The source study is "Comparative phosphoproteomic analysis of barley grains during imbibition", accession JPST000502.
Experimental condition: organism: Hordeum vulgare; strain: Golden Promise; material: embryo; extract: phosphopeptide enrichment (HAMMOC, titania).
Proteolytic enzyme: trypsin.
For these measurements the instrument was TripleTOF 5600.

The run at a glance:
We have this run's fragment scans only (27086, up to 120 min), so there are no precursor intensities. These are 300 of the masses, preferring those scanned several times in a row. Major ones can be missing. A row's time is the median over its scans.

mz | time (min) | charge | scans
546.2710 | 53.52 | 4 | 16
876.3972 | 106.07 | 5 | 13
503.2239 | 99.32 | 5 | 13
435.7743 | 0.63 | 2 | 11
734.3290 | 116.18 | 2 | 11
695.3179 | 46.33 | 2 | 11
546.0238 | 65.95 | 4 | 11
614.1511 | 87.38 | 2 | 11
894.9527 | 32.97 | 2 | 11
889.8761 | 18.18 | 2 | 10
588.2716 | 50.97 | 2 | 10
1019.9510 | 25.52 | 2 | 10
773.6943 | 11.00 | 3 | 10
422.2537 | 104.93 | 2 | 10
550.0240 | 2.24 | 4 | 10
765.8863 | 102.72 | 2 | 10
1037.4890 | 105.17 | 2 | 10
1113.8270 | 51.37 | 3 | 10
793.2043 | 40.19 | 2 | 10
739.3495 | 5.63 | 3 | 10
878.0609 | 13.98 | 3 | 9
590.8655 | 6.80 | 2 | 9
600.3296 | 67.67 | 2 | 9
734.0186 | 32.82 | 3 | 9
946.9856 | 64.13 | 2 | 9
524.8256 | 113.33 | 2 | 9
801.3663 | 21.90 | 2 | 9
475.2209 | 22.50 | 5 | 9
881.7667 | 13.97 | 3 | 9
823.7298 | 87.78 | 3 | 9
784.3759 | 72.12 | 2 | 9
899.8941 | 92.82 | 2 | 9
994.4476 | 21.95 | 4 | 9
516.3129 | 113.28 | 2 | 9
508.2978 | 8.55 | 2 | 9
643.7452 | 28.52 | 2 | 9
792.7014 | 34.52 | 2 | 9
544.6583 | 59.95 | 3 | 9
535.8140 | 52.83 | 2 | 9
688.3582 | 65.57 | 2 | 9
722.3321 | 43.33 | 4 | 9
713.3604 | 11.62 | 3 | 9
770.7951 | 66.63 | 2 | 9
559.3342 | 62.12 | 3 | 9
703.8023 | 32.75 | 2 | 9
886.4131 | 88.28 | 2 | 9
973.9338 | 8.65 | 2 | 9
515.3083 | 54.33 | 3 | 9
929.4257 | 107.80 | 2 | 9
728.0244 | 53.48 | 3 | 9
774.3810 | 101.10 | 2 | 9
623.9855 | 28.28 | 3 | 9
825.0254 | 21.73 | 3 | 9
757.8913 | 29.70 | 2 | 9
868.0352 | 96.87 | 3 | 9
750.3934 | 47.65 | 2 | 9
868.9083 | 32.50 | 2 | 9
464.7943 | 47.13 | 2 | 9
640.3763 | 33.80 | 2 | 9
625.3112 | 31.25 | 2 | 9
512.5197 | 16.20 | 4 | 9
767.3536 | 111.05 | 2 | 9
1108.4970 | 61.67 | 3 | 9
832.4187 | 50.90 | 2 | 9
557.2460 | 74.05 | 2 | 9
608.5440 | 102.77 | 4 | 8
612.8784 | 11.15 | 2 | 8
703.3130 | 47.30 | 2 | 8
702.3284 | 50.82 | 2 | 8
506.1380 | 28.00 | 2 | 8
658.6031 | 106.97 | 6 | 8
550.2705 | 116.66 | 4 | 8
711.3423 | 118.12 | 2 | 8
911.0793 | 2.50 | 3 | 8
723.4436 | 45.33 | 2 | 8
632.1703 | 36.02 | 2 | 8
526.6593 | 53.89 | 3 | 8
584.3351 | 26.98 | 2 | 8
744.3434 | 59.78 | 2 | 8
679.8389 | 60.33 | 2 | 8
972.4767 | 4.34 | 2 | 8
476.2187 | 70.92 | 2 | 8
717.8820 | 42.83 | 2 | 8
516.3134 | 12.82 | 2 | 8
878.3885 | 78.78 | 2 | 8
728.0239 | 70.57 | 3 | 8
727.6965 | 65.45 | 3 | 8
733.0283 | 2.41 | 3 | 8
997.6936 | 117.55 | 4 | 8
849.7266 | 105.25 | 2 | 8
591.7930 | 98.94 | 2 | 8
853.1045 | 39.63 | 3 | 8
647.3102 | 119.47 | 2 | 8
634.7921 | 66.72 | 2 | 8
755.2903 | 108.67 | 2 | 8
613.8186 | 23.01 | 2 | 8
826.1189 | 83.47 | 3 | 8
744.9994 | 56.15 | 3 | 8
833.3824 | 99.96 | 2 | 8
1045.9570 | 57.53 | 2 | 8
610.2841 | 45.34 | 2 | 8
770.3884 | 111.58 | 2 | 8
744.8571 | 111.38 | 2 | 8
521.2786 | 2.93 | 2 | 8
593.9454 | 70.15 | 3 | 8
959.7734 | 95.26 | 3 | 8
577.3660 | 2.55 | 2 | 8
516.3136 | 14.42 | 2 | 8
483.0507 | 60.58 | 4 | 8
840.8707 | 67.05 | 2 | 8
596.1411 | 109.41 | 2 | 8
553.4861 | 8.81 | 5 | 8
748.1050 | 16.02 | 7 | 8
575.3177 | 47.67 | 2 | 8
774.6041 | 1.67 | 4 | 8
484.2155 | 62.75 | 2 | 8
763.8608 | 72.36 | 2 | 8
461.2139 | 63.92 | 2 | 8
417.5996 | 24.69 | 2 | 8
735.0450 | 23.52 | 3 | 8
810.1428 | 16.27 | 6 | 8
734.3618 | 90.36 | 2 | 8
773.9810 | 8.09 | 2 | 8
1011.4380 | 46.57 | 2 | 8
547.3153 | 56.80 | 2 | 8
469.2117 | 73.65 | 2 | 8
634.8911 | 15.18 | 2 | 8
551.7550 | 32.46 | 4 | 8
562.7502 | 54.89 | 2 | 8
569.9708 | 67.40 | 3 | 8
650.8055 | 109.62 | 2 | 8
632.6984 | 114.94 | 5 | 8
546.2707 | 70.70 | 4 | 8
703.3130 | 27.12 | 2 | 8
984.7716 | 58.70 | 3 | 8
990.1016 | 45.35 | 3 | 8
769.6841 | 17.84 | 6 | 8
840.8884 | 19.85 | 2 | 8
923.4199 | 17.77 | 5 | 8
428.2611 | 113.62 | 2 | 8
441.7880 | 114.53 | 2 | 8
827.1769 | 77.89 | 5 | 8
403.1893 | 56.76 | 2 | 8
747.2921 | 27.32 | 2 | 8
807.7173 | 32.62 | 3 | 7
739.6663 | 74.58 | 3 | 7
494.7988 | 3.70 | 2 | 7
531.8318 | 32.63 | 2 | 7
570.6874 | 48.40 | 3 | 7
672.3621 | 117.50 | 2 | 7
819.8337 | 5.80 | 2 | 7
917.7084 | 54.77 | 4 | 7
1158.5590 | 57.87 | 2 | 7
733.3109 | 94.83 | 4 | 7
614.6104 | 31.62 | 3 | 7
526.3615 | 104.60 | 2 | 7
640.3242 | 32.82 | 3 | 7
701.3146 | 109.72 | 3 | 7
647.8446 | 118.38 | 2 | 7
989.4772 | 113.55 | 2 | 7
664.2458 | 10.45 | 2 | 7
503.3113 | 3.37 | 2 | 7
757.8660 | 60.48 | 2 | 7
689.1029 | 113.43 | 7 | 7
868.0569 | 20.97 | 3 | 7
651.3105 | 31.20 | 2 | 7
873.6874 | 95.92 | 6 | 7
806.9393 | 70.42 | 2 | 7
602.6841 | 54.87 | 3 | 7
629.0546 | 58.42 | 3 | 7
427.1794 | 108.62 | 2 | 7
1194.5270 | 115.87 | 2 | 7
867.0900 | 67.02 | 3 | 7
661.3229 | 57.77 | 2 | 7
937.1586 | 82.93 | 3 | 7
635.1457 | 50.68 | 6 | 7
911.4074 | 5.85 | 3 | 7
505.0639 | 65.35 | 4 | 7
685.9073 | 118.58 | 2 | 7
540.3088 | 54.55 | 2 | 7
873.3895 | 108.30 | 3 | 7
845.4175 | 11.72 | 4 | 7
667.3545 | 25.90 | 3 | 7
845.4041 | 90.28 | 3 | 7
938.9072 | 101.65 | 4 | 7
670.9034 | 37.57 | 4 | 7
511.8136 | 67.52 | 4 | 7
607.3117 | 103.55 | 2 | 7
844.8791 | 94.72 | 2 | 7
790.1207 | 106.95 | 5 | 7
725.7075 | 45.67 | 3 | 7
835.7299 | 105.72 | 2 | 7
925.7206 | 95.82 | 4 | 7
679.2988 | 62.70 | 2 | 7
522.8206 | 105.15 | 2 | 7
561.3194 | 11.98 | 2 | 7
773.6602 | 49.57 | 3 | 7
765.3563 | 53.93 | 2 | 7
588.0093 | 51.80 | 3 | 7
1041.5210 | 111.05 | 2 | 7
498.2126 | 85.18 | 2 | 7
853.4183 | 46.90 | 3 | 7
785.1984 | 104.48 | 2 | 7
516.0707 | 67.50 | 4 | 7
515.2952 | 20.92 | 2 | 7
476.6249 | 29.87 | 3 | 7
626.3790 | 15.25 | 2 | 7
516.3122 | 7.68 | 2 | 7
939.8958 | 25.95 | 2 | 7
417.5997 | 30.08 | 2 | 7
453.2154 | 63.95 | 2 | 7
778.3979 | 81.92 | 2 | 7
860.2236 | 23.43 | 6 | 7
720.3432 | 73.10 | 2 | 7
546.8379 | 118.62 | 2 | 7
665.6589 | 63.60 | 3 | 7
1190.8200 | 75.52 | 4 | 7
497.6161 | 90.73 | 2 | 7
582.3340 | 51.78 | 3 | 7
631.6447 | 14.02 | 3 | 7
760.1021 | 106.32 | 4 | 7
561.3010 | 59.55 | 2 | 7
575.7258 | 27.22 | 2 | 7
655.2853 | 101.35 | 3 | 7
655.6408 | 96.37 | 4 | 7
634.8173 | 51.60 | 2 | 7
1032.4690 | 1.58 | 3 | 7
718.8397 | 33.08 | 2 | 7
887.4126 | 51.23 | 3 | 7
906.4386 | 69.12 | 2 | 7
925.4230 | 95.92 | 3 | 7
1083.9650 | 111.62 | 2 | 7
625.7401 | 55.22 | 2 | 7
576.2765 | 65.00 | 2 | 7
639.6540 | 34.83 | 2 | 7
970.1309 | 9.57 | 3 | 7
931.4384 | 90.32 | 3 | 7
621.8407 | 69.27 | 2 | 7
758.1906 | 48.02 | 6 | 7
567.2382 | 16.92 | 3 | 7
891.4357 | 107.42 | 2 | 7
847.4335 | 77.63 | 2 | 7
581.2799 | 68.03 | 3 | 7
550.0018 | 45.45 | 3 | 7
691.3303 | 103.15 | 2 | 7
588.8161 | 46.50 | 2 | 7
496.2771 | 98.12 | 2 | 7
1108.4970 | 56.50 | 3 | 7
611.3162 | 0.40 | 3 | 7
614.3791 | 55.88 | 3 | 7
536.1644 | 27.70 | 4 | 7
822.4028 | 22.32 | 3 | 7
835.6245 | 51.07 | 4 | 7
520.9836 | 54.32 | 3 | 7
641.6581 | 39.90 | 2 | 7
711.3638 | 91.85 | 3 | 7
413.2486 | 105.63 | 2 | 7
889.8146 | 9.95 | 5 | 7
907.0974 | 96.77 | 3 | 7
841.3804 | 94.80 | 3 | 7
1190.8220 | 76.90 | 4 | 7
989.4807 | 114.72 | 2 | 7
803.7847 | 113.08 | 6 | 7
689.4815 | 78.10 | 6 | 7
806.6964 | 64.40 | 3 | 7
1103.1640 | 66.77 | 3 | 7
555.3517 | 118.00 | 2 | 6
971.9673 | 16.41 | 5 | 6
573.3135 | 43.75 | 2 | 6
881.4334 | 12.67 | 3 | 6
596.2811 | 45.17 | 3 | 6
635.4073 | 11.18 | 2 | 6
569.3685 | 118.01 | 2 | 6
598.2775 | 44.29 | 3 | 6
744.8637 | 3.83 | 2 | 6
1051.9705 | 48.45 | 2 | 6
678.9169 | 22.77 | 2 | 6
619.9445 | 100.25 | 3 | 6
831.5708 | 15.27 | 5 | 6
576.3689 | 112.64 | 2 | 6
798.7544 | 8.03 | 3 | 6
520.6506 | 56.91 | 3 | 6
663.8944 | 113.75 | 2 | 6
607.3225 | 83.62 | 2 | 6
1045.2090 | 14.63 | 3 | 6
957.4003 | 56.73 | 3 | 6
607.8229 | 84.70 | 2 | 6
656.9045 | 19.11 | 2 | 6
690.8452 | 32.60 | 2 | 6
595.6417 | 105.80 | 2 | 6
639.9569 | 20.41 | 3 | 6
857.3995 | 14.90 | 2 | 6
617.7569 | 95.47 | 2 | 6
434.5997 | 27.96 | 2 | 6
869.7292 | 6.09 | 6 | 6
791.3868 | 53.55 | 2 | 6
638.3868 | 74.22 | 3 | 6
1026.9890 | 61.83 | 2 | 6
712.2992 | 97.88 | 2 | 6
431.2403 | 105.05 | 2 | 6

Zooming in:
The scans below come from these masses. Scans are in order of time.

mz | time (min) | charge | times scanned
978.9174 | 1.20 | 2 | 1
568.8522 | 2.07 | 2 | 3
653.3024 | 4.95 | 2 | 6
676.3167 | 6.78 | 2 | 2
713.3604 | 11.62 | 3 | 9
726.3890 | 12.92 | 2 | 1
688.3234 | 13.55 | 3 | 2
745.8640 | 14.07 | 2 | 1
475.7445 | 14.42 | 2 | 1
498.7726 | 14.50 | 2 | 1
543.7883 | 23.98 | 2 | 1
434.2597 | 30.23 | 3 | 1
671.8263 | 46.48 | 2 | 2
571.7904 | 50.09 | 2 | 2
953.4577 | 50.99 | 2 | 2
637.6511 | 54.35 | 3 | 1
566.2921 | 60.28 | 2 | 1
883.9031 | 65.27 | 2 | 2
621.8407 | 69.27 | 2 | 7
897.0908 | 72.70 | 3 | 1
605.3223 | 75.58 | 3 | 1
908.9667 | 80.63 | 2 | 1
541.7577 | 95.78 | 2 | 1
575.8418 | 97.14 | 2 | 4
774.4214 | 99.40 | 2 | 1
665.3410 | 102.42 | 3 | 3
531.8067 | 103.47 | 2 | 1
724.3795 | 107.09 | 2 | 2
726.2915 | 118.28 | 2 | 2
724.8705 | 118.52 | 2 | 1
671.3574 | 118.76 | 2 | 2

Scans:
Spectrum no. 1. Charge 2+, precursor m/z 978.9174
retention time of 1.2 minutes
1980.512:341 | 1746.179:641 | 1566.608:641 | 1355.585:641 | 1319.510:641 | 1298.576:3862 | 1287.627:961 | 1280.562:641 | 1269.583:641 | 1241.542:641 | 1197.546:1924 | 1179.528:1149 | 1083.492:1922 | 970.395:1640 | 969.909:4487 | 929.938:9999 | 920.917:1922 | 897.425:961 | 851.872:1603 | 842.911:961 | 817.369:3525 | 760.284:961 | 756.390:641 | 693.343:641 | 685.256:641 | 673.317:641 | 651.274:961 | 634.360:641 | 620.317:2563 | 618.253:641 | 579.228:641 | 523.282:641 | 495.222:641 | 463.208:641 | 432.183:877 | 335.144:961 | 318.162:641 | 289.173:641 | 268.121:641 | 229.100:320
Assigned peaks: 620.317: y5 | 1083.492: y10 | 1197.546: y11 | 1298.576: y12 | 817.369: y15²⁺ | 1179.528: y11-H2O | 1280.562: y12-H2O | 851.872: y16-H3PO4²⁺ | 1319.510: b13-H2O | 929.938: precursor-H3PO4²⁺ | 969.909: precursor-H2O²⁺ | 970.395: precursor-NH3²⁺
Top hit: VGS[+79.9663]PTHTNSSMGTPFSNR (0.90)

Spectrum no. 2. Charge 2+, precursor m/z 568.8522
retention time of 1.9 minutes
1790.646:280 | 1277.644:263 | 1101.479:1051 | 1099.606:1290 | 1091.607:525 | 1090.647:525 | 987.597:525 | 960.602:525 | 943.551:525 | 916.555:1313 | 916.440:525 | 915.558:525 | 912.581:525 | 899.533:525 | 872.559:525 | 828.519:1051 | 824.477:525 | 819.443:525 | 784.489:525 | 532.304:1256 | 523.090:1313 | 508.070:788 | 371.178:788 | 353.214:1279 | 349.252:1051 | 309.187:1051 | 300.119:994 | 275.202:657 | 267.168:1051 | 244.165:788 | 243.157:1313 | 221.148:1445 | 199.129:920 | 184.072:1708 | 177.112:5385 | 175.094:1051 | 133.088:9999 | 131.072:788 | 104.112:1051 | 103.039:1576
Assigned peaks: no assignments
Top hit: no reliable match

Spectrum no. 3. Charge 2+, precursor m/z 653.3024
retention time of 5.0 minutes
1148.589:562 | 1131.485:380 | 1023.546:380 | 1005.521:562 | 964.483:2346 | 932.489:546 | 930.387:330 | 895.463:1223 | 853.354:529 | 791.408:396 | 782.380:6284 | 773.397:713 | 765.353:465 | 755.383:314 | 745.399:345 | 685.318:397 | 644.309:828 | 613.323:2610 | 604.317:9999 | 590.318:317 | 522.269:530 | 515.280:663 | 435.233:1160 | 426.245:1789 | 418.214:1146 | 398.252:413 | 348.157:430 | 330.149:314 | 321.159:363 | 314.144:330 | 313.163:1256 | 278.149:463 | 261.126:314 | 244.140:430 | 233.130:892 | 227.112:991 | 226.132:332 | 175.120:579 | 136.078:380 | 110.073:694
Assigned peaks: 175.120: y1 | 435.233: y3 | 522.269: y4 | 782.380: y6 | 895.463: y7 | 244.140: b2 | 1131.485: b9 | 321.159: y2-NH3 | 765.353: y6-NH3 | 964.483: y8-H3PO4 | 226.132: b2-H2O | 227.112: b2-NH3 | 313.163: b3-H3PO4 | 426.245: b4-H3PO4 | 773.397: b7-H3PO4 | 853.354: b7-H2O | 604.317: precursor-H3PO4²⁺ | 348.157: int. PYS
Top hit: SRS[+79.9663]LPYSPYR (0.99)

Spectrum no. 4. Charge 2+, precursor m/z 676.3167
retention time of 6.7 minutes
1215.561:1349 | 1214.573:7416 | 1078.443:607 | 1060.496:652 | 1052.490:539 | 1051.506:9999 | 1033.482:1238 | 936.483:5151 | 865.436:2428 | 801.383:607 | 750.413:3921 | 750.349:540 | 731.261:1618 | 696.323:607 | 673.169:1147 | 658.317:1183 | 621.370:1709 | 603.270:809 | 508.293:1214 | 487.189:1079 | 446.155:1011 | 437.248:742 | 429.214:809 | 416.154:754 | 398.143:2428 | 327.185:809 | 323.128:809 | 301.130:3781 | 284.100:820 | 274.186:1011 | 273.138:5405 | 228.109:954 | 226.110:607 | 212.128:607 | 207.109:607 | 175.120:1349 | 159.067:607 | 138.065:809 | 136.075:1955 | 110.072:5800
Assigned peaks: 175.120: y1 | 274.186: y2 | 437.248: y3 | 508.293: y4 | 621.370: y5 | 750.413: y6 | 865.436: y7 | 936.483: y8 | 1051.506: y9 | 1214.573: y10 | 301.130: b2 | 416.154: b3 | 487.189: b4 | 731.261: b6 | 1078.443: b9 | 1033.482: y9-H2O | 398.143: b3-H2O | 273.138: a2 | 110.072: imm H | 136.075: imm Y
Top hit: HYDADEIAYVR (0.99)

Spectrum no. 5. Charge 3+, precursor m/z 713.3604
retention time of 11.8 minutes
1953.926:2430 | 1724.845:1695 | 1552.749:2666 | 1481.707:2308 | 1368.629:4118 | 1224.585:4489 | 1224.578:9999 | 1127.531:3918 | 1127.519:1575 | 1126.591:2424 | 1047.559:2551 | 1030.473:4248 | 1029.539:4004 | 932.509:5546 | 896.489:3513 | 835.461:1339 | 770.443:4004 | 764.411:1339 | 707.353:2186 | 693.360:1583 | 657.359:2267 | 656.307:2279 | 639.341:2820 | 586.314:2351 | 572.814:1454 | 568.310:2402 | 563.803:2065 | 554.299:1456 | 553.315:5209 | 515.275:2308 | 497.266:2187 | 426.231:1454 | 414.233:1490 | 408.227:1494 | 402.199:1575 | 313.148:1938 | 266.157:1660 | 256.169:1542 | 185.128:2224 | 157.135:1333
Assigned peaks: 553.315: y5 | 1030.473: y10 | 1127.519: y11 | 1224.578: y12 | 656.307: y13²⁺ | 1368.629: y14 | 1481.707: y15 | 1552.749: y16 | 1724.845: y18 | 1953.926: y21 | 185.128: b2 | 256.169: b3 | 414.233: b5 | 515.275: b6 | 586.314: b7 | 657.359: b8 | 770.443: b9 | 693.360: y7-H3PO4 | 764.411: y8-H3PO4 | 932.509: y10-H3PO4 | 1029.539: y11-H3PO4 | 1126.591: y12-H3PO4 | 563.803: y12-H3PO4²⁺ | 497.266: b6-H2O | 568.310: b7-H2O | 639.341: b8-H2O | 896.489: b11-H2O | 157.135: a2 | 707.353: precursor-H2O³⁺
Top hit: LAASATAALGSPPPAAAS[+79.9663]PTAHK (0.98)

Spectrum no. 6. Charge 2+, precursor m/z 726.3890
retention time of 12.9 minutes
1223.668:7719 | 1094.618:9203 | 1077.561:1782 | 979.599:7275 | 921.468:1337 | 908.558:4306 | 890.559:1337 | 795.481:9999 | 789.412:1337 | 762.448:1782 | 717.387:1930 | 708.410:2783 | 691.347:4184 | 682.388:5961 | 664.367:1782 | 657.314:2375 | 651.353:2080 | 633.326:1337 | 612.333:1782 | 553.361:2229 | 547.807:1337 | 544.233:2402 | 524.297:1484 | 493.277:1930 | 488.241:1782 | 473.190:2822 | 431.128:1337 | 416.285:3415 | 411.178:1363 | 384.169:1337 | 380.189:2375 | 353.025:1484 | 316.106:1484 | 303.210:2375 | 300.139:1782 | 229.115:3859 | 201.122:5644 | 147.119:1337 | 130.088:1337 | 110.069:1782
Assigned peaks: 416.285: y4 | 682.388: y6 | 795.481: y7 | 908.558: y8 | 979.599: y9 | 1094.618: y10 | 547.807: y10²⁺ | 1223.668: y11 | 612.333: y11²⁺ | 229.115: b2 | 473.190: b4 | 544.233: b5 | 657.314: b6 | 130.088: y1-NH3 | 664.367: y6-H2O | 890.559: y8-H2O | 201.122: a2 | 717.387: precursor-H2O²⁺ | 493.277: int. LLEH | 110.069: imm H
Top hit: DIEDALLEHLGVK (0.99)

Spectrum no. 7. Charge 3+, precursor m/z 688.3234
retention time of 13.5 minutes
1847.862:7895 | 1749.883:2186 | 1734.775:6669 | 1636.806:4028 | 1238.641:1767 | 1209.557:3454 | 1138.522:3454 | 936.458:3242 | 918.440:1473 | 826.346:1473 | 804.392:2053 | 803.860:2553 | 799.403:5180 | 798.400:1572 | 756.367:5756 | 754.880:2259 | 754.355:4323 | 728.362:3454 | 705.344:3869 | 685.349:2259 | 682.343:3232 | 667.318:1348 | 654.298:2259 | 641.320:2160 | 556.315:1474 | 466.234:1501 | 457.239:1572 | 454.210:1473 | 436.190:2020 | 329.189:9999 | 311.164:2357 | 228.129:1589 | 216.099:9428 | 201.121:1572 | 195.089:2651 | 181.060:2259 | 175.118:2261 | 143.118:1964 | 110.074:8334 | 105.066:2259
Assigned peaks: 175.118: y1 | 329.189: y3 | 826.346: y8 | 803.860: y16²⁺ | 1847.862: y19 | 216.099: b2 | 457.239: b5 | 556.315: b6 | 1734.775: b18 | 728.362: y8-H3PO4 | 799.403: y9-H3PO4 | 936.458: y10-H3PO4 | 1138.522: y12-H3PO4 | 1209.557: y13-H3PO4 | 705.344: y15-H3PO4²⁺ | 754.880: y16-H3PO4²⁺ | 1749.883: y19-H3PO4 | 1636.806: b18-H3PO4 | 110.074: imm H
Top hit: SQLGAVSLASDHASATAS[+79.9663]PGR (0.60); alternatively SQLGAVSLASDHASAT[+79.9663]ASPGR (0.30); alternatively SQLGAVSLASDHAS[+79.9663]ATASPGR (0.10)
The site of the modification is ambiguous.

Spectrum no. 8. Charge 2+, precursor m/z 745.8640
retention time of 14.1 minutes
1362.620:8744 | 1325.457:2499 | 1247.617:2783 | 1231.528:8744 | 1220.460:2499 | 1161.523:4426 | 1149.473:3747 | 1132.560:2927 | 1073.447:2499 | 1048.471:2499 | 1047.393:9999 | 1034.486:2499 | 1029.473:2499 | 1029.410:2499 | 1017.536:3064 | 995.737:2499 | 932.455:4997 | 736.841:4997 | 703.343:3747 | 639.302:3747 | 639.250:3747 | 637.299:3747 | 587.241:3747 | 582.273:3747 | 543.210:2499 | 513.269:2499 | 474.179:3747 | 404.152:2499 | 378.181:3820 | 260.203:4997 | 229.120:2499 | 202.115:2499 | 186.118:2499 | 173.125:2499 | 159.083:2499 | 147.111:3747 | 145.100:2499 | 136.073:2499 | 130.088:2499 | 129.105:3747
Assigned peaks: 147.111: y1 | 1017.536: y9 | 1132.560: y10 | 1247.617: y11 | 1362.620: y12 | 474.179: b4 | 1047.393: b9 | 1231.528: b11 | 130.088: y1-NH3 | 1029.410: b9-H2O | 736.841: precursor-H2O²⁺
Top hit: KDDDLSEEDLALK (0.99)

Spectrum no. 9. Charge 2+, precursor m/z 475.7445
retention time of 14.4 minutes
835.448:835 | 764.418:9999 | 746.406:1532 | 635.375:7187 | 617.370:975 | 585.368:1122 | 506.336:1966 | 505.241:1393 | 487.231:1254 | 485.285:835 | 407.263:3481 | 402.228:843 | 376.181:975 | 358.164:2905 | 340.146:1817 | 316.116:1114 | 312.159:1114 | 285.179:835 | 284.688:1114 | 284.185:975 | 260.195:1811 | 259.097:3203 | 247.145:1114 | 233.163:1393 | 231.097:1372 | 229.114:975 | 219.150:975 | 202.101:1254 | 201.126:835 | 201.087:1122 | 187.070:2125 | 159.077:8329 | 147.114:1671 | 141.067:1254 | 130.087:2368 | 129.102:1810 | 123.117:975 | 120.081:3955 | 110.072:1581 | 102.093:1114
Assigned peaks: 147.114: y1 | 260.195: y2 | 407.263: y3 | 506.336: y4 | 635.375: y5 | 764.418: y6 | 835.448: y7 | 187.070: b2 | 316.116: b3 | 129.102: y1-H2O | 130.087: y1-NH3 | 617.370: y5-H2O | 746.406: y6-H2O | 159.077: a2 | 201.087: int. AE | 219.150: int. VF-CO | 247.145: int. VF | 120.081: imm F
Top hit: DAEEVFIK (0.99)

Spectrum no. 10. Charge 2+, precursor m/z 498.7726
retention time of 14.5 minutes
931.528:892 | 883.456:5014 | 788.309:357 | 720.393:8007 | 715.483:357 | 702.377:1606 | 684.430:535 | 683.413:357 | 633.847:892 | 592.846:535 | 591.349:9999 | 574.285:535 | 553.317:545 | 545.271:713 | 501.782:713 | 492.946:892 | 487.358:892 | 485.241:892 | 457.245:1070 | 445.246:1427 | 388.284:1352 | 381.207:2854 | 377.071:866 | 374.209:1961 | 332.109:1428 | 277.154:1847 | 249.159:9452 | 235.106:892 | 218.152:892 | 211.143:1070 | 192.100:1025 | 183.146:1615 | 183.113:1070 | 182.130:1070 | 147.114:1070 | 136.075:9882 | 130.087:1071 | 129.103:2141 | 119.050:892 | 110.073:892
Assigned peaks: 147.114: y1 | 218.152: y2 | 381.207: y3 | 591.349: y5 | 720.393: y6 | 883.456: y7 | 277.154: b2 | 129.103: y1-H2O | 130.087: y1-NH3 | 702.377: y6-H2O | 485.241: b4-H2O | 249.159: a2 | 211.143: int. PL | 235.106: int. YA | 374.209: int. PLY | 445.246: int. PLYA | 136.075: imm Y
Top hit: LYEPLYAK (0.99)

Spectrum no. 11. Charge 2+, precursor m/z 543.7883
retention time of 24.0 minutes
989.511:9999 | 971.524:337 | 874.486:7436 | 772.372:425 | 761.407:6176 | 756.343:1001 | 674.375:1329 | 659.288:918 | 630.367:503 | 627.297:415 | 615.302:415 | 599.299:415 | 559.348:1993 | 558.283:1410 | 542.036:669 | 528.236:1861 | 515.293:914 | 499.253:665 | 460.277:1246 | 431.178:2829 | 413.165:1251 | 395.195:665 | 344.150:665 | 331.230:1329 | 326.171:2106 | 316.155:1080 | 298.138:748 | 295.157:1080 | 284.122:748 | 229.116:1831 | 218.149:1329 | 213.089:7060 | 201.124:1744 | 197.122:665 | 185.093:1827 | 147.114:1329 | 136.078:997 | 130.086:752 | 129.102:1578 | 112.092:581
Assigned peaks: 147.114: y1 | 218.149: y2 | 331.230: y3 | 559.348: y5 | 674.375: y6 | 761.407: y7 | 874.486: y8 | 213.089: b2 | 326.171: b3 | 528.236: b5 | 756.343: b7 | 129.102: y1-H2O | 130.086: y1-NH3 | 201.124: y2-NH3 | 395.195: b4-H2O | 185.093: a2 | 431.178: int. ISDD
Top hit: [-17.0265]-QTISDDILAK (0.99)

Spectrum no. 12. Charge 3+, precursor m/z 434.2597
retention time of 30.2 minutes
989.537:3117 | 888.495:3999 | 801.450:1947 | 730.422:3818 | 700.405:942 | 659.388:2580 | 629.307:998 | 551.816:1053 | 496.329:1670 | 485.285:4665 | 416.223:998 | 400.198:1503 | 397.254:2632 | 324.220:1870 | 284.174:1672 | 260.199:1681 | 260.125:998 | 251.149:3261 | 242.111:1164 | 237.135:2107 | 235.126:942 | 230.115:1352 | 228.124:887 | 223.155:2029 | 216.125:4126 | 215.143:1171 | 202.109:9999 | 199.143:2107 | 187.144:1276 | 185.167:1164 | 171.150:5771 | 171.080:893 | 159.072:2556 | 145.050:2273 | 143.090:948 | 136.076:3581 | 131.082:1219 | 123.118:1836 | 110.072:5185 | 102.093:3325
Assigned peaks: 260.199: y2 | 397.254: y3 | 496.329: y4 | 659.388: y5 | 730.422: y6 | 801.450: y7 | 888.495: y8 | 989.537: y9 | 551.816: y10²⁺ | 199.143: b2 | 171.150: a2 | 223.155: int. HL-CO | 230.115: int. SAA | 237.135: int. VH | 242.111: int. TSA-H2O | 251.149: int. HL | 260.125: int. TSA | 400.198: int. YVH | 110.072: imm H | 136.076: imm Y
Top hit: VVLTSAAYVHLK (0.99)

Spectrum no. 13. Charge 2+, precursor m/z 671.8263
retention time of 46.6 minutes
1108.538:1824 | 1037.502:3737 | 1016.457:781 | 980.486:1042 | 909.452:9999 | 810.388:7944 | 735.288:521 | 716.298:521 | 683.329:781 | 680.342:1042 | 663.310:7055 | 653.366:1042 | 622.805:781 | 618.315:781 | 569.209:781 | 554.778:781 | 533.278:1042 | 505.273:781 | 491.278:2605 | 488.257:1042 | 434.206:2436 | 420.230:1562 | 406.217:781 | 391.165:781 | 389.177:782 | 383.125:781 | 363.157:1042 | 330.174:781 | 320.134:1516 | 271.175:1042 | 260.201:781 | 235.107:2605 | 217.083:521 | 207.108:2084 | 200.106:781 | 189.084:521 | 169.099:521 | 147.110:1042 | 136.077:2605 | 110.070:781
Assigned peaks: 147.110: y1 | 260.201: y2 | 420.230: y3 | 663.310: y6 | 810.388: y7 | 909.452: y8 | 980.486: y9 | 1037.502: y10 | 1108.538: y11 | 554.778: y11²⁺ | 235.107: b2 | 434.206: b5 | 533.278: b6 | 680.342: b7 | 200.106: int. AGA | 391.165: int. FGDA | 136.077: imm Y
Top hit: AYAGAVFGDAC[+57.0215]LK (0.99)

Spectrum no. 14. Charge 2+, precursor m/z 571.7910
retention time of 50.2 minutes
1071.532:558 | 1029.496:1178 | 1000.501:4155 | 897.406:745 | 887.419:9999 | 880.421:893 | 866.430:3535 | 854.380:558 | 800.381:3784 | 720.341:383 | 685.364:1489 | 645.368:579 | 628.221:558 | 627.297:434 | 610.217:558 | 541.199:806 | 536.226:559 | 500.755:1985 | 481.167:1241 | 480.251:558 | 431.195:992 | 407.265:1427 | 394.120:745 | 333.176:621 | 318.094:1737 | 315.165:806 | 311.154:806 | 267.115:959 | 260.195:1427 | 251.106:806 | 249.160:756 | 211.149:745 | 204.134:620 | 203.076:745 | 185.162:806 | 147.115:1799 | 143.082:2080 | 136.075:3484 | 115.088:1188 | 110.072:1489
Assigned peaks: 147.115: y1 | 260.195: y2 | 407.265: y3 | 685.364: y5 | 800.381: y6 | 887.419: y7 | 1000.501: y8 | 500.755: y8²⁺ | 1071.532: y9 | 143.082: b2 | 115.088: a2 | 318.094: int. SDD | 136.075: imm Y
Top hit: AALSDDYFIK (0.99)

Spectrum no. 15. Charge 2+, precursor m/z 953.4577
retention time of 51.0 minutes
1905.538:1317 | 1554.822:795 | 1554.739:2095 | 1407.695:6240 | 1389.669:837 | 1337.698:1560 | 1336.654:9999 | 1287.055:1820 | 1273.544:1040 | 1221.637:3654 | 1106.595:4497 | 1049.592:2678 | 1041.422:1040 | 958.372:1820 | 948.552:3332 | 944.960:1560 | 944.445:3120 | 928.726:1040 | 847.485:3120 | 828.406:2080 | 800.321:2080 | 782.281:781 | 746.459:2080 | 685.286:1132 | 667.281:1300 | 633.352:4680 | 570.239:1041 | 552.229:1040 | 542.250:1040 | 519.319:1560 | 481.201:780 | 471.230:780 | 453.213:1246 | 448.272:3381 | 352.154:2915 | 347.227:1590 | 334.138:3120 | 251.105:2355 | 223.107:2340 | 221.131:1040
Assigned peaks: 347.227: y3 | 448.272: y4 | 519.319: y5 | 633.352: y6 | 847.485: y8 | 948.552: y9 | 1049.592: y10 | 1106.595: y11 | 1221.637: y12 | 1336.654: y13 | 1407.695: y14 | 1554.739: y15 | 828.406: y16²⁺ | 251.105: b2 | 352.154: b3 | 685.286: b6 | 800.321: b7 | 958.372: b9 | 1273.544: b12 | 1389.669: y14-H2O | 334.138: b3-H2O | 481.201: b4-H2O | 667.281: b6-H2O | 1041.422: b10-H2O | 223.107: a2 | 944.445: precursor-H2O²⁺ | 944.960: precursor-NH3²⁺
Top hit: SYTFADDGTTTINATSIK (0.99)

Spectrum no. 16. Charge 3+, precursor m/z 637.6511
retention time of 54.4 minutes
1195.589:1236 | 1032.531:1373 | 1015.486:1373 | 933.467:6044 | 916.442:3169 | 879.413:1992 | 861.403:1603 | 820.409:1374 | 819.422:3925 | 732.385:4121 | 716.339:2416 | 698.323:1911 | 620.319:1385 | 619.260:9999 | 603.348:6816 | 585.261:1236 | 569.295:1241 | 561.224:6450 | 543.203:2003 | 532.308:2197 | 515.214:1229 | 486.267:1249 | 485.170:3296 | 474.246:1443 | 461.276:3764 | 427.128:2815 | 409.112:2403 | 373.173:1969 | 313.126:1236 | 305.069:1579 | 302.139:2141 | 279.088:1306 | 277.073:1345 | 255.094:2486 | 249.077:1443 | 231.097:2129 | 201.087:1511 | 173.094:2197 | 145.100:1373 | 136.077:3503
Assigned peaks: 461.276: y4 | 532.308: y5 | 603.348: y6 | 732.385: y7 | 819.422: y8 | 933.467: y9 | 1032.531: y10 | 1195.589: y11 | 173.094: b2 | 302.139: b3 | 373.173: b4 | 716.339: b7 | 879.413: b8 | 916.442: y9-NH3 | 1015.486: y10-NH3 | 569.295: b6-H2O | 698.323: b7-H2O | 861.403: b8-H2O | 145.100: a2 | 201.087: int. AE | 231.097: int. TE | 136.077: imm Y
Top hit: TAEALTEYVNSEAATNVK (0.99)

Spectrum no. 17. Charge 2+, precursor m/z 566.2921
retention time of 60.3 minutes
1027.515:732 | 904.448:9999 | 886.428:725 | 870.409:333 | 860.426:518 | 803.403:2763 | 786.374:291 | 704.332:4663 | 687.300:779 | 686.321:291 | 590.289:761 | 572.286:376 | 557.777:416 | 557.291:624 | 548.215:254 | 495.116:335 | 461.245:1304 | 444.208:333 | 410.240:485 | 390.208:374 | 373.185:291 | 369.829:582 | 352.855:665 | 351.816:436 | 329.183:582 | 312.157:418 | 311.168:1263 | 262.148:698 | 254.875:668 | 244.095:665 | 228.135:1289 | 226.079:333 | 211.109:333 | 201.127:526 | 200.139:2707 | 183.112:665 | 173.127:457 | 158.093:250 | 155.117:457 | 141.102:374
Assigned peaks: 262.148: y2 | 390.208: y3 | 461.245: y4 | 590.289: y5 | 704.332: y6 | 803.403: y7 | 904.448: y8 | 228.135: b2 | 329.183: b3 | 158.093: y1-NH3 | 373.185: y3-NH3 | 572.286: y5-H2O | 686.321: y6-H2O | 687.300: y6-NH3 | 786.374: y7-NH3 | 886.428: y8-H2O | 444.208: y8-NH3²⁺ | 211.109: b2-NH3 | 311.168: b3-H2O | 312.157: b3-NH3 | 410.240: b4-H2O | 200.139: a2 | 557.291: precursor-H2O²⁺ | 557.777: precursor-NH3²⁺ | 244.095: int. NE
Top hit: NITVNEAQSR (0.99)

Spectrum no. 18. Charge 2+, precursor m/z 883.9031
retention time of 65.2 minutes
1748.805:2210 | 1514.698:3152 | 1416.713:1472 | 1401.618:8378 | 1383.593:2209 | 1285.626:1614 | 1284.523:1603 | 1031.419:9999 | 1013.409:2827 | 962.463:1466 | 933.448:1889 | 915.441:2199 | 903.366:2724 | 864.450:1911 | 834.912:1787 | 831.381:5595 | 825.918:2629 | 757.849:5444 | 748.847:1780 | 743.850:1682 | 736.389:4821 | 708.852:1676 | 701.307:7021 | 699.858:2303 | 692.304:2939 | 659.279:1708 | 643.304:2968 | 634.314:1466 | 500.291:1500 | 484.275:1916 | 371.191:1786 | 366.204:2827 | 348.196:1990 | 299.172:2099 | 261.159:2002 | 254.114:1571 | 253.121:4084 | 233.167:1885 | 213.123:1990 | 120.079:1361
Assigned peaks: 253.121: y2 | 366.204: y3 | 736.389: y7 | 864.450: y8 | 903.366: b9 | 1031.419: b10 | 1401.618: b14 | 701.307: b14²⁺ | 1514.698: b15 | 757.849: b15²⁺ | 831.381: b16²⁺ | 348.196: y3-H2O | 933.448: b10-H3PO4 | 1013.409: b10-H2O | 1284.523: b13-H2O | 1383.593: b14-H2O | 692.304: b14-H2O²⁺ | 1416.713: b15-H3PO4 | 708.852: b15-H3PO4²⁺ | 748.847: b15-H2O²⁺ | 834.912: precursor-H3PO4²⁺ | 233.167: int. IF-CO | 261.159: int. IF | 484.275: int. PSSVI | 120.079: imm F
Top hit: AGASSSS[+79.9663]FKQPSSVIFS (0.30); alternatively AGASS[+79.9663]SSFKQPSSVIFS (0.25); alternatively AGASSS[+79.9663]SFKQPSSVIFS (0.20); alternatively AGAS[+79.9663]SSSFKQPSSVIFS (0.15)
The site of the modification is ambiguous.

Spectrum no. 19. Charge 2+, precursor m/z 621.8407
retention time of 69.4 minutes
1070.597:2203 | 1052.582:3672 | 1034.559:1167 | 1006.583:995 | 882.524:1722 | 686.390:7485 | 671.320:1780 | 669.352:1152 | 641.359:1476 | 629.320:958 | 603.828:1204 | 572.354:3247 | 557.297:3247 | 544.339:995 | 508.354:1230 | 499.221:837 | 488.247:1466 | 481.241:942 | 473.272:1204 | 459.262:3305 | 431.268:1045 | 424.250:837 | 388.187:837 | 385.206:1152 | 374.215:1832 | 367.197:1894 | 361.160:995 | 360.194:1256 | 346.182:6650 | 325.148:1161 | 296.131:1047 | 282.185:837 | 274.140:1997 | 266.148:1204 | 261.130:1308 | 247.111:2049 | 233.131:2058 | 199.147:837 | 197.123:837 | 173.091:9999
Assigned peaks: 557.297: y4 | 671.320: y6 | 459.262: b4 | 572.354: b5 | 686.390: b7 | 669.352: b7-NH3 | 431.268: a4
Top hit: RKSSLGGHC[+57.0215]LK (0.90)

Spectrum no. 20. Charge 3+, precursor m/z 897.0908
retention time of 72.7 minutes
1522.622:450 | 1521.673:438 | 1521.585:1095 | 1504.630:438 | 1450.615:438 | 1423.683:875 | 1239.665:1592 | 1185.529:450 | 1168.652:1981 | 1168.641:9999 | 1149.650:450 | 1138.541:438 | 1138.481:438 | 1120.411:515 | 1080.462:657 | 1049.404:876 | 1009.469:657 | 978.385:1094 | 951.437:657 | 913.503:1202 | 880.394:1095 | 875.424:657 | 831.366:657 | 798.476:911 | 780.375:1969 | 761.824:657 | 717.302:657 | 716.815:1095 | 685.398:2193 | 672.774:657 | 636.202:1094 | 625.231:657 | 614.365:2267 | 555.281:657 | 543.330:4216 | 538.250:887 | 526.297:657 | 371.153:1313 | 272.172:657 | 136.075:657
Assigned peaks: 543.330: y5 | 614.365: y6 | 685.398: y7 | 798.476: y8 | 913.503: y9 | 1168.641: y12 | 1239.665: y13 | 636.202: b5 | 1049.404: b10 | 1450.615: b15 | 526.297: y5-NH3 | 880.394: b9-H3PO4 | 951.437: b10-H3PO4 | 555.281: int. PSADLA | 136.075: imm Y
Top hit: YASFS[+79.9663]PSSAAAGTTAAPSADLAAPAVTR (0.60); alternatively YAS[+79.9663]FSPSSAAAGTTAAPSADLAAPAVTR (0.20); alternatively another sequence or form (0.20)
The site of the modification is ambiguous.

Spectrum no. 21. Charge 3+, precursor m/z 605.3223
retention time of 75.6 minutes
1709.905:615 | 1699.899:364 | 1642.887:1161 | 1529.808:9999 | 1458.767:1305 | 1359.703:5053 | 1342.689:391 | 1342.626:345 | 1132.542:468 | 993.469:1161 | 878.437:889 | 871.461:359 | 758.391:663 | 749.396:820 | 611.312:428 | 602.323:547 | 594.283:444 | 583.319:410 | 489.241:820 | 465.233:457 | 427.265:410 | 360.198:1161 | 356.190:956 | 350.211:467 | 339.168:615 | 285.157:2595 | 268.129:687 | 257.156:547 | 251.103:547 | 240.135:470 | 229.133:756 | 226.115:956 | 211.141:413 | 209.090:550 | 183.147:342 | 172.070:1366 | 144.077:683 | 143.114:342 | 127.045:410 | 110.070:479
Assigned peaks: 360.198: y3 | 489.241: y4 | 602.323: y5 | 749.396: y6 | 878.437: y7 | 993.469: y8 | 1359.703: y11 | 1458.767: y12 | 1529.808: y13 | 1642.887: y14 | 1699.899: y15 | 172.070: b2 | 285.157: b3 | 356.190: b4 | 229.133: y2-NH3 | 1132.542: y9-NH3 | 1342.689: y11-NH3 | 268.129: b3-NH3 | 339.168: b4-NH3 | 144.077: a2 | 257.156: a3 | 611.312: int. PLRDE
Top hit: NGIAVPLRDEFLENAR (0.99)

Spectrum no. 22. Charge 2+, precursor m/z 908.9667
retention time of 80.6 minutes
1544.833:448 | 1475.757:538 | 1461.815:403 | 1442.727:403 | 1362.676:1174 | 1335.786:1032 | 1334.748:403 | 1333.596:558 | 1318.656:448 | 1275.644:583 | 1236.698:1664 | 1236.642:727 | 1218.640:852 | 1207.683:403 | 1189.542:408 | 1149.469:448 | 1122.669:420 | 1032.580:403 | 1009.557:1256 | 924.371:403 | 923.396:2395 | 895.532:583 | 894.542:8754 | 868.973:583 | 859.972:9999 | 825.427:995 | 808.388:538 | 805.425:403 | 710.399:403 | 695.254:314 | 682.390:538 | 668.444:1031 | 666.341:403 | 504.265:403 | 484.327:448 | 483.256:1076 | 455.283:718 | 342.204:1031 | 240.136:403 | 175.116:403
Assigned peaks: 175.116: y1 | 484.327: y4 | 668.444: y6 | 894.542: y8 | 1009.557: y9 | 1122.669: y10 | 1236.698: y11 | 1335.786: y12 | 923.396: b8 | 1149.469: b10 | 1333.596: b12 | 1461.815: y14-H3PO4 | 240.136: b2-H2O | 483.256: b5-H3PO4 | 1544.833: b15-H3PO4 | 859.972: precursor-H3PO4²⁺
Top hit: KEGS[+79.9663]VNIDPEALPLVR (0.99)

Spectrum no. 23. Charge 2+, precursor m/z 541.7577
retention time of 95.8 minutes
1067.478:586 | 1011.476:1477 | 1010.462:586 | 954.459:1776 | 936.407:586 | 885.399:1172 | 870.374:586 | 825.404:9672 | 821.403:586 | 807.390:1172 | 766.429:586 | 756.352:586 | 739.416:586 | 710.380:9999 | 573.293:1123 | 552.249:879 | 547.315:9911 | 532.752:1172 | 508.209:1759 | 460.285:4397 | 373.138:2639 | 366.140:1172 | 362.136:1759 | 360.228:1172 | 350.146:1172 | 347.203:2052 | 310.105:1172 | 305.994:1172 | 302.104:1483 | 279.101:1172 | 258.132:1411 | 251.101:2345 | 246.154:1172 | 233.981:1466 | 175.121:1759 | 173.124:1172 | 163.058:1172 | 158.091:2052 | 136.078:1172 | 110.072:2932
Assigned peaks: 175.121: y1 | 246.154: y2 | 347.203: y3 | 460.285: y4 | 547.315: y5 | 710.380: y6 | 825.404: y7 | 954.459: y8 | 1011.476: y9 | 373.138: b4 | 158.091: y1-NH3 | 807.390: y7-H2O | 532.752: precursor-H2O²⁺ | 251.101: int. YS | 136.078: imm Y
Top hit: AGEDYSLTAR (0.99)

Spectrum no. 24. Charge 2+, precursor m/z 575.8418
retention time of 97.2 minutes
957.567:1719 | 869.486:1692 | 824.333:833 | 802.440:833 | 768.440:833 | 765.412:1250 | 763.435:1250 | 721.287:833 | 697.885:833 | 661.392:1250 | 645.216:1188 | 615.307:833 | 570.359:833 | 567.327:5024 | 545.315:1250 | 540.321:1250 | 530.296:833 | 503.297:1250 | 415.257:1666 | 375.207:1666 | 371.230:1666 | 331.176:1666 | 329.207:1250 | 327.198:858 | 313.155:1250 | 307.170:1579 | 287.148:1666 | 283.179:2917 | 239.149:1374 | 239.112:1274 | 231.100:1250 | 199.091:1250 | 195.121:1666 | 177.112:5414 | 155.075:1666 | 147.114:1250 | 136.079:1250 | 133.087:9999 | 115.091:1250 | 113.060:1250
Assigned peaks: no assignments
Top hit: no reliable match

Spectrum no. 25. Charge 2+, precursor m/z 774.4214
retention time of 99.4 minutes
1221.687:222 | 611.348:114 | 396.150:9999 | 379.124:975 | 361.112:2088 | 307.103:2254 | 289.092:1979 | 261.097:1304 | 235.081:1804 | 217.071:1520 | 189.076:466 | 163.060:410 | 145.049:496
Assigned peaks: 1221.687: y12 | 611.348: y12²⁺
Top hit: [+42.0106]-AAAAPPPAAALEQLSK (0.60); alternatively another sequence or form (0.40)

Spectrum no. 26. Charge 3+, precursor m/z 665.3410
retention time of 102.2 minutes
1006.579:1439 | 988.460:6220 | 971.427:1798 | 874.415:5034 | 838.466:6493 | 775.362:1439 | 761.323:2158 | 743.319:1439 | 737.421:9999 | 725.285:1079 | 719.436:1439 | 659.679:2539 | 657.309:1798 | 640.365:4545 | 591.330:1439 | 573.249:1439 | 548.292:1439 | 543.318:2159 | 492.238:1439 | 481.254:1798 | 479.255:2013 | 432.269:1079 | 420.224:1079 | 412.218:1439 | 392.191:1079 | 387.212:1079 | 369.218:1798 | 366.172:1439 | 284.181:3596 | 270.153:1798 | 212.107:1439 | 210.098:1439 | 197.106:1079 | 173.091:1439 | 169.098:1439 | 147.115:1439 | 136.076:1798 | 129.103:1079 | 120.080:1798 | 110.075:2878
Assigned peaks: 147.115: y1 | 543.318: y5 | 640.365: y6 | 737.421: y7 | 369.218: y7²⁺ | 838.466: y8 | 573.249: b5 | 761.323: b7 | 874.415: b8 | 988.460: b9 | 129.103: y1-H2O | 743.319: b7-H2O | 971.427: b9-NH3 | 169.098: int. PA | 173.091: int. AT
Top hit: KEEADSTINPATPPPAEVK (0.99)

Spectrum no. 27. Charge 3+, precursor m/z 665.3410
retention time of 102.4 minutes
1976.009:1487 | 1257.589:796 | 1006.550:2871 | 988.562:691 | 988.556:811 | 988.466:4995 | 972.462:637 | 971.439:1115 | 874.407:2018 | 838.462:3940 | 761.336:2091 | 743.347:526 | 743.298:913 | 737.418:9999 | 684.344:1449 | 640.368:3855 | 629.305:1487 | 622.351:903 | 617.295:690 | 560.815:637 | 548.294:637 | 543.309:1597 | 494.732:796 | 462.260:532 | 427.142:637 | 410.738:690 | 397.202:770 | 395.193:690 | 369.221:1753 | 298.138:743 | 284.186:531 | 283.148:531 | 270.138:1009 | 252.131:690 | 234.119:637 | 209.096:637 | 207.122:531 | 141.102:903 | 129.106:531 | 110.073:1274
Same precursor as scan 26 and at about the same time. Recurring here: that scan's b7, b8, b9, y5, y6, y7, y7²⁺ and y8.
Assigned peaks: 543.309: y5 | 640.368: y6 | 737.418: y7 | 369.221: y7²⁺ | 838.462: y8 | 1006.550: y10 | 761.336: b7 | 874.407: b8 | 988.466: b9 | 494.732: b9²⁺ | 1257.589: b12 | 629.305: b12²⁺ | 622.351: y6-H2O | 410.738: y8-H2O²⁺ | 988.556: y10-H2O | 971.439: b9-NH3 | 298.138: int. PAE | 395.193: int. PPAE
Top hit: KEEADSTINPATPPPAEVK (0.90)

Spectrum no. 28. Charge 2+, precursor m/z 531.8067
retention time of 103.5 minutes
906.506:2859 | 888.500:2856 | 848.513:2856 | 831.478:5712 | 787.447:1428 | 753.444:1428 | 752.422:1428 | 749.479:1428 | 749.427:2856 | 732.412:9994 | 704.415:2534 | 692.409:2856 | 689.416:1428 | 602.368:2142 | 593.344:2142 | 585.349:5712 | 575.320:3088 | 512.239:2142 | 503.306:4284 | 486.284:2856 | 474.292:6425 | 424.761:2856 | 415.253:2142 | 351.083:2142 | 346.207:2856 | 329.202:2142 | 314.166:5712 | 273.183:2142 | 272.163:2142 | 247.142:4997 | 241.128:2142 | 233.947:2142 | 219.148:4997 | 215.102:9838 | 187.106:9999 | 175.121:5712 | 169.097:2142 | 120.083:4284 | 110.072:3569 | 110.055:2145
Assigned peaks: 175.121: y1 | 503.306: y4 | 602.368: y5 | 848.513: y7 | 424.761: y7²⁺ | 474.292: y8²⁺ | 215.102: b2 | 314.166: b3 | 888.500: b8 | 486.284: y4-NH3 | 585.349: y5-NH3 | 732.412: y6-NH3 | 831.478: y7-NH3 | 187.106: a2 | 219.148: int. VF-CO | 247.142: int. VF | 272.163: int. VAT | 120.083: imm F
Top hit: DVVFVATRR (0.99)

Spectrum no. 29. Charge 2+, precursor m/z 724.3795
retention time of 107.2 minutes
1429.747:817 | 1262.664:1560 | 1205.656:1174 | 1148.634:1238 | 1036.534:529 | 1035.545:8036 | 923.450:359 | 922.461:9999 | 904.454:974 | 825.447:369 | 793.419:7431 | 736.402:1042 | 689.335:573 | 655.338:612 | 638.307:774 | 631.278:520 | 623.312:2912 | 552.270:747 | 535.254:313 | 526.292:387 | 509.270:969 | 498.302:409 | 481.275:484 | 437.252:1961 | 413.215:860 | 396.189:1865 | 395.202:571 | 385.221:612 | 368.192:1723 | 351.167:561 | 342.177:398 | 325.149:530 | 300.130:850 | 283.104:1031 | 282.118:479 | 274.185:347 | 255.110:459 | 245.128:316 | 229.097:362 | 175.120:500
Assigned peaks: 175.120: y1 | 274.185: y2 | 437.252: y3 | 552.270: y4 | 623.312: y5 | 736.402: y6 | 793.419: y7 | 922.461: y8 | 1035.545: y9 | 1148.634: y10 | 1205.656: y11 | 1262.664: y12 | 300.130: b4 | 413.215: b5 | 526.292: b6 | 655.338: b7 | 825.447: b9 | 535.254: y4-NH3 | 904.454: y8-H2O | 282.118: b4-H2O | 283.104: b4-NH3 | 395.202: b5-H2O | 396.189: b5-NH3 | 509.270: b6-NH3 | 638.307: b7-NH3 | 385.221: a5 | 498.302: a6 | 342.177: int. NGGL
Top hit: ANGGLIEGIADYVR (0.98)

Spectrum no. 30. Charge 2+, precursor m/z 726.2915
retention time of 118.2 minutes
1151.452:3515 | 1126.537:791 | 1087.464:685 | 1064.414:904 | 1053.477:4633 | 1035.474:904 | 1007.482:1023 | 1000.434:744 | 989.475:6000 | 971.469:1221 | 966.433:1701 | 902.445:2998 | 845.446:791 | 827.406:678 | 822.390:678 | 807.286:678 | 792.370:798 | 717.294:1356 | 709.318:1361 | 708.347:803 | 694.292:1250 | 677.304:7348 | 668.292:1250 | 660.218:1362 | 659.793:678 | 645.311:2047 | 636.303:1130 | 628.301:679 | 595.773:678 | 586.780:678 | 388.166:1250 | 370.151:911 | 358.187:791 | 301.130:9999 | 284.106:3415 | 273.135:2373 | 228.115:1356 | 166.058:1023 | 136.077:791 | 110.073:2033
Assigned peaks: 660.218: y5 | 807.286: y6 | 1064.414: y9 | 1151.452: y10 | 301.130: b2 | 388.166: b3 | 645.311: b6 | 792.370: b7 | 358.187: y3-H3PO4 | 709.318: y6-H3PO4 | 822.390: y7-H3PO4 | 966.433: y9-H3PO4 | 1053.477: y10-H3PO4 | 1087.464: y10-CH4SO | 595.773: y11-H3PO4²⁺ | 370.151: b3-H2O | 273.135: a2 | 677.304: precursor-H3PO4²⁺ | 694.292: precursor-CH4SO²⁺ | 717.294: precursor-H2O²⁺ | 110.073: imm H | 136.077: imm Y
Top hit: YHSGSLFGM[+15.9949]NS[+79.9663]R (0.99)

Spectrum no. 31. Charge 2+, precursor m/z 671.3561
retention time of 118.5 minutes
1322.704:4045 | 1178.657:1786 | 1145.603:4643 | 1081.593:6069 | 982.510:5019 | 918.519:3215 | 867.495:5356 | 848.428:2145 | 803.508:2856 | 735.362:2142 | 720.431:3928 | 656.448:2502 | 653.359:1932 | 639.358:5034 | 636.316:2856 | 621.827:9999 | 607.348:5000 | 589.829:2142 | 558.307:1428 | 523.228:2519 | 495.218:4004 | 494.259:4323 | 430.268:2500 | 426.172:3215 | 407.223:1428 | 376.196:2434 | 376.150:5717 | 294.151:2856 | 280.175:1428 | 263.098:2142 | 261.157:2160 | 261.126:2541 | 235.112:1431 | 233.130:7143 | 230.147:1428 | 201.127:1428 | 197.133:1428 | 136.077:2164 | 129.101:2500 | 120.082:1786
Assigned peaks: 294.151: y2 | 494.259: y4 | 607.348: y5 | 720.431: y6 | 867.495: y7 | 982.510: y8 | 1145.603: y9 | 621.827: y10²⁺ | 735.362: b6 | 129.101: y1-H2O | 430.268: y4-CH4SO | 1081.593: y9-CH4SO | 589.829: y10-CH4SO²⁺ | 639.358: precursor-CH4SO²⁺ | 376.150: int. PYD | 120.082: imm F | 136.077: imm Y
Top hit: VPYDFLISLM[+15.9949]K (0.90)

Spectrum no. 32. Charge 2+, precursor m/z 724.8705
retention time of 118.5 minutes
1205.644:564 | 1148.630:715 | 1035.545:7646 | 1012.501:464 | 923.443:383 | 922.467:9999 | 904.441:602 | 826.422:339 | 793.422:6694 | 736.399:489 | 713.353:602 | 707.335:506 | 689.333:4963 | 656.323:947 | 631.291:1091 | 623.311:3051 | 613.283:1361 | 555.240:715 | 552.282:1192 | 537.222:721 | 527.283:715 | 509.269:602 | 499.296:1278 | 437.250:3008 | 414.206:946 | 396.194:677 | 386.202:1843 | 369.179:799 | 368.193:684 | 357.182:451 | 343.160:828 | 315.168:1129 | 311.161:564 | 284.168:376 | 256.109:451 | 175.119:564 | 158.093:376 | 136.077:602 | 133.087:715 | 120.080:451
Relative to scan 29, this peptide measures about 0.98 Da heavier. Recurring here: that scan's y4, y5, y6, y7, y8, y9, y10 and y11. Moved by the same mass: that scan's b5 to 414.206, b6 to 527.283, b7 to 656.323, b9 to 826.422.
Assigned peaks: 175.119: y1 | 437.250: y3 | 552.282: y4 | 623.311: y5 | 736.399: y6 | 793.422: y7 | 922.467: y8 | 1035.545: y9 | 1148.630: y10 | 1205.644: y11 | 414.206: b5 | 527.283: b6 | 656.323: b7 | 713.353: b8 | 826.422: b9 | 1012.501: b11 | 158.093: y1-NH3 | 904.441: y8-H2O | 396.194: b5-H2O | 509.269: b6-H2O | 386.202: a5 | 343.160: int. N[+0.9840]GGL | 136.077: imm Y
Top hit: AN[+0.9840]GGLIEGIADYVR (0.98)

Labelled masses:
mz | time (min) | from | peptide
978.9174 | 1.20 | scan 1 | VGS[+79.9663]PTHTNSSMGTPFSNR
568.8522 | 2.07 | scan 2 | unknown
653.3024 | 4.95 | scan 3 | SRS[+79.9663]LPYSPYR
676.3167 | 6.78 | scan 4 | HYDADEIAYVR
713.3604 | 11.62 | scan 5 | LAASATAALGSPPPAAAS[+79.9663]PTAHK
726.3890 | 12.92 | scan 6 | DIEDALLEHLGVK
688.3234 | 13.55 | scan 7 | SQLGAVSLASDHASATAS[+79.9663]PGR (site uncertain)
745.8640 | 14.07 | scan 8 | KDDDLSEEDLALK
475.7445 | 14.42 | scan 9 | DAEEVFIK
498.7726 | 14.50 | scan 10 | LYEPLYAK
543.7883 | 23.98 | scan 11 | [-17.0265]-QTISDDILAK
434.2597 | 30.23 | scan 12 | VVLTSAAYVHLK
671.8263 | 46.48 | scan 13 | AYAGAVFGDAC[+57.0215]LK
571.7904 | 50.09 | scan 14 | AALSDDYFIK
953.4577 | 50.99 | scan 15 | SYTFADDGTTTINATSIK
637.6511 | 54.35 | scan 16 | TAEALTEYVNSEAATNVK
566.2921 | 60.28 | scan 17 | NITVNEAQSR
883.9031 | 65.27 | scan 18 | AGASSSS[+79.9663]FKQPSSVIFS (site uncertain)
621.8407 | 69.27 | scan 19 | RKSSLGGHC[+57.0215]LK
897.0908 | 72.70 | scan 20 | YASFS[+79.9663]PSSAAAGTTAAPSADLAAPAVTR (uncertain)
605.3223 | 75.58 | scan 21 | NGIAVPLRDEFLENAR
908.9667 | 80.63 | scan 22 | KEGS[+79.9663]VNIDPEALPLVR
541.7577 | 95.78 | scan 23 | AGEDYSLTAR
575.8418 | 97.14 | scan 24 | unknown
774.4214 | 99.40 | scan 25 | [+42.0106]-AAAAPPPAAALEQLSK (uncertain)
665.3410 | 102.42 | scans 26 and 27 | KEEADSTINPATPPPAEVK
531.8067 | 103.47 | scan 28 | DVVFVATRR
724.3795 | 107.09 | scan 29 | ANGGLIEGIADYVR
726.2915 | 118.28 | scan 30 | YHSGSLFGM[+15.9949]NS[+79.9663]R
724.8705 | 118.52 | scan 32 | AN[+0.9840]GGLIEGIADYVR
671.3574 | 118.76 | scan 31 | VPYDFLISLM[+15.9949]K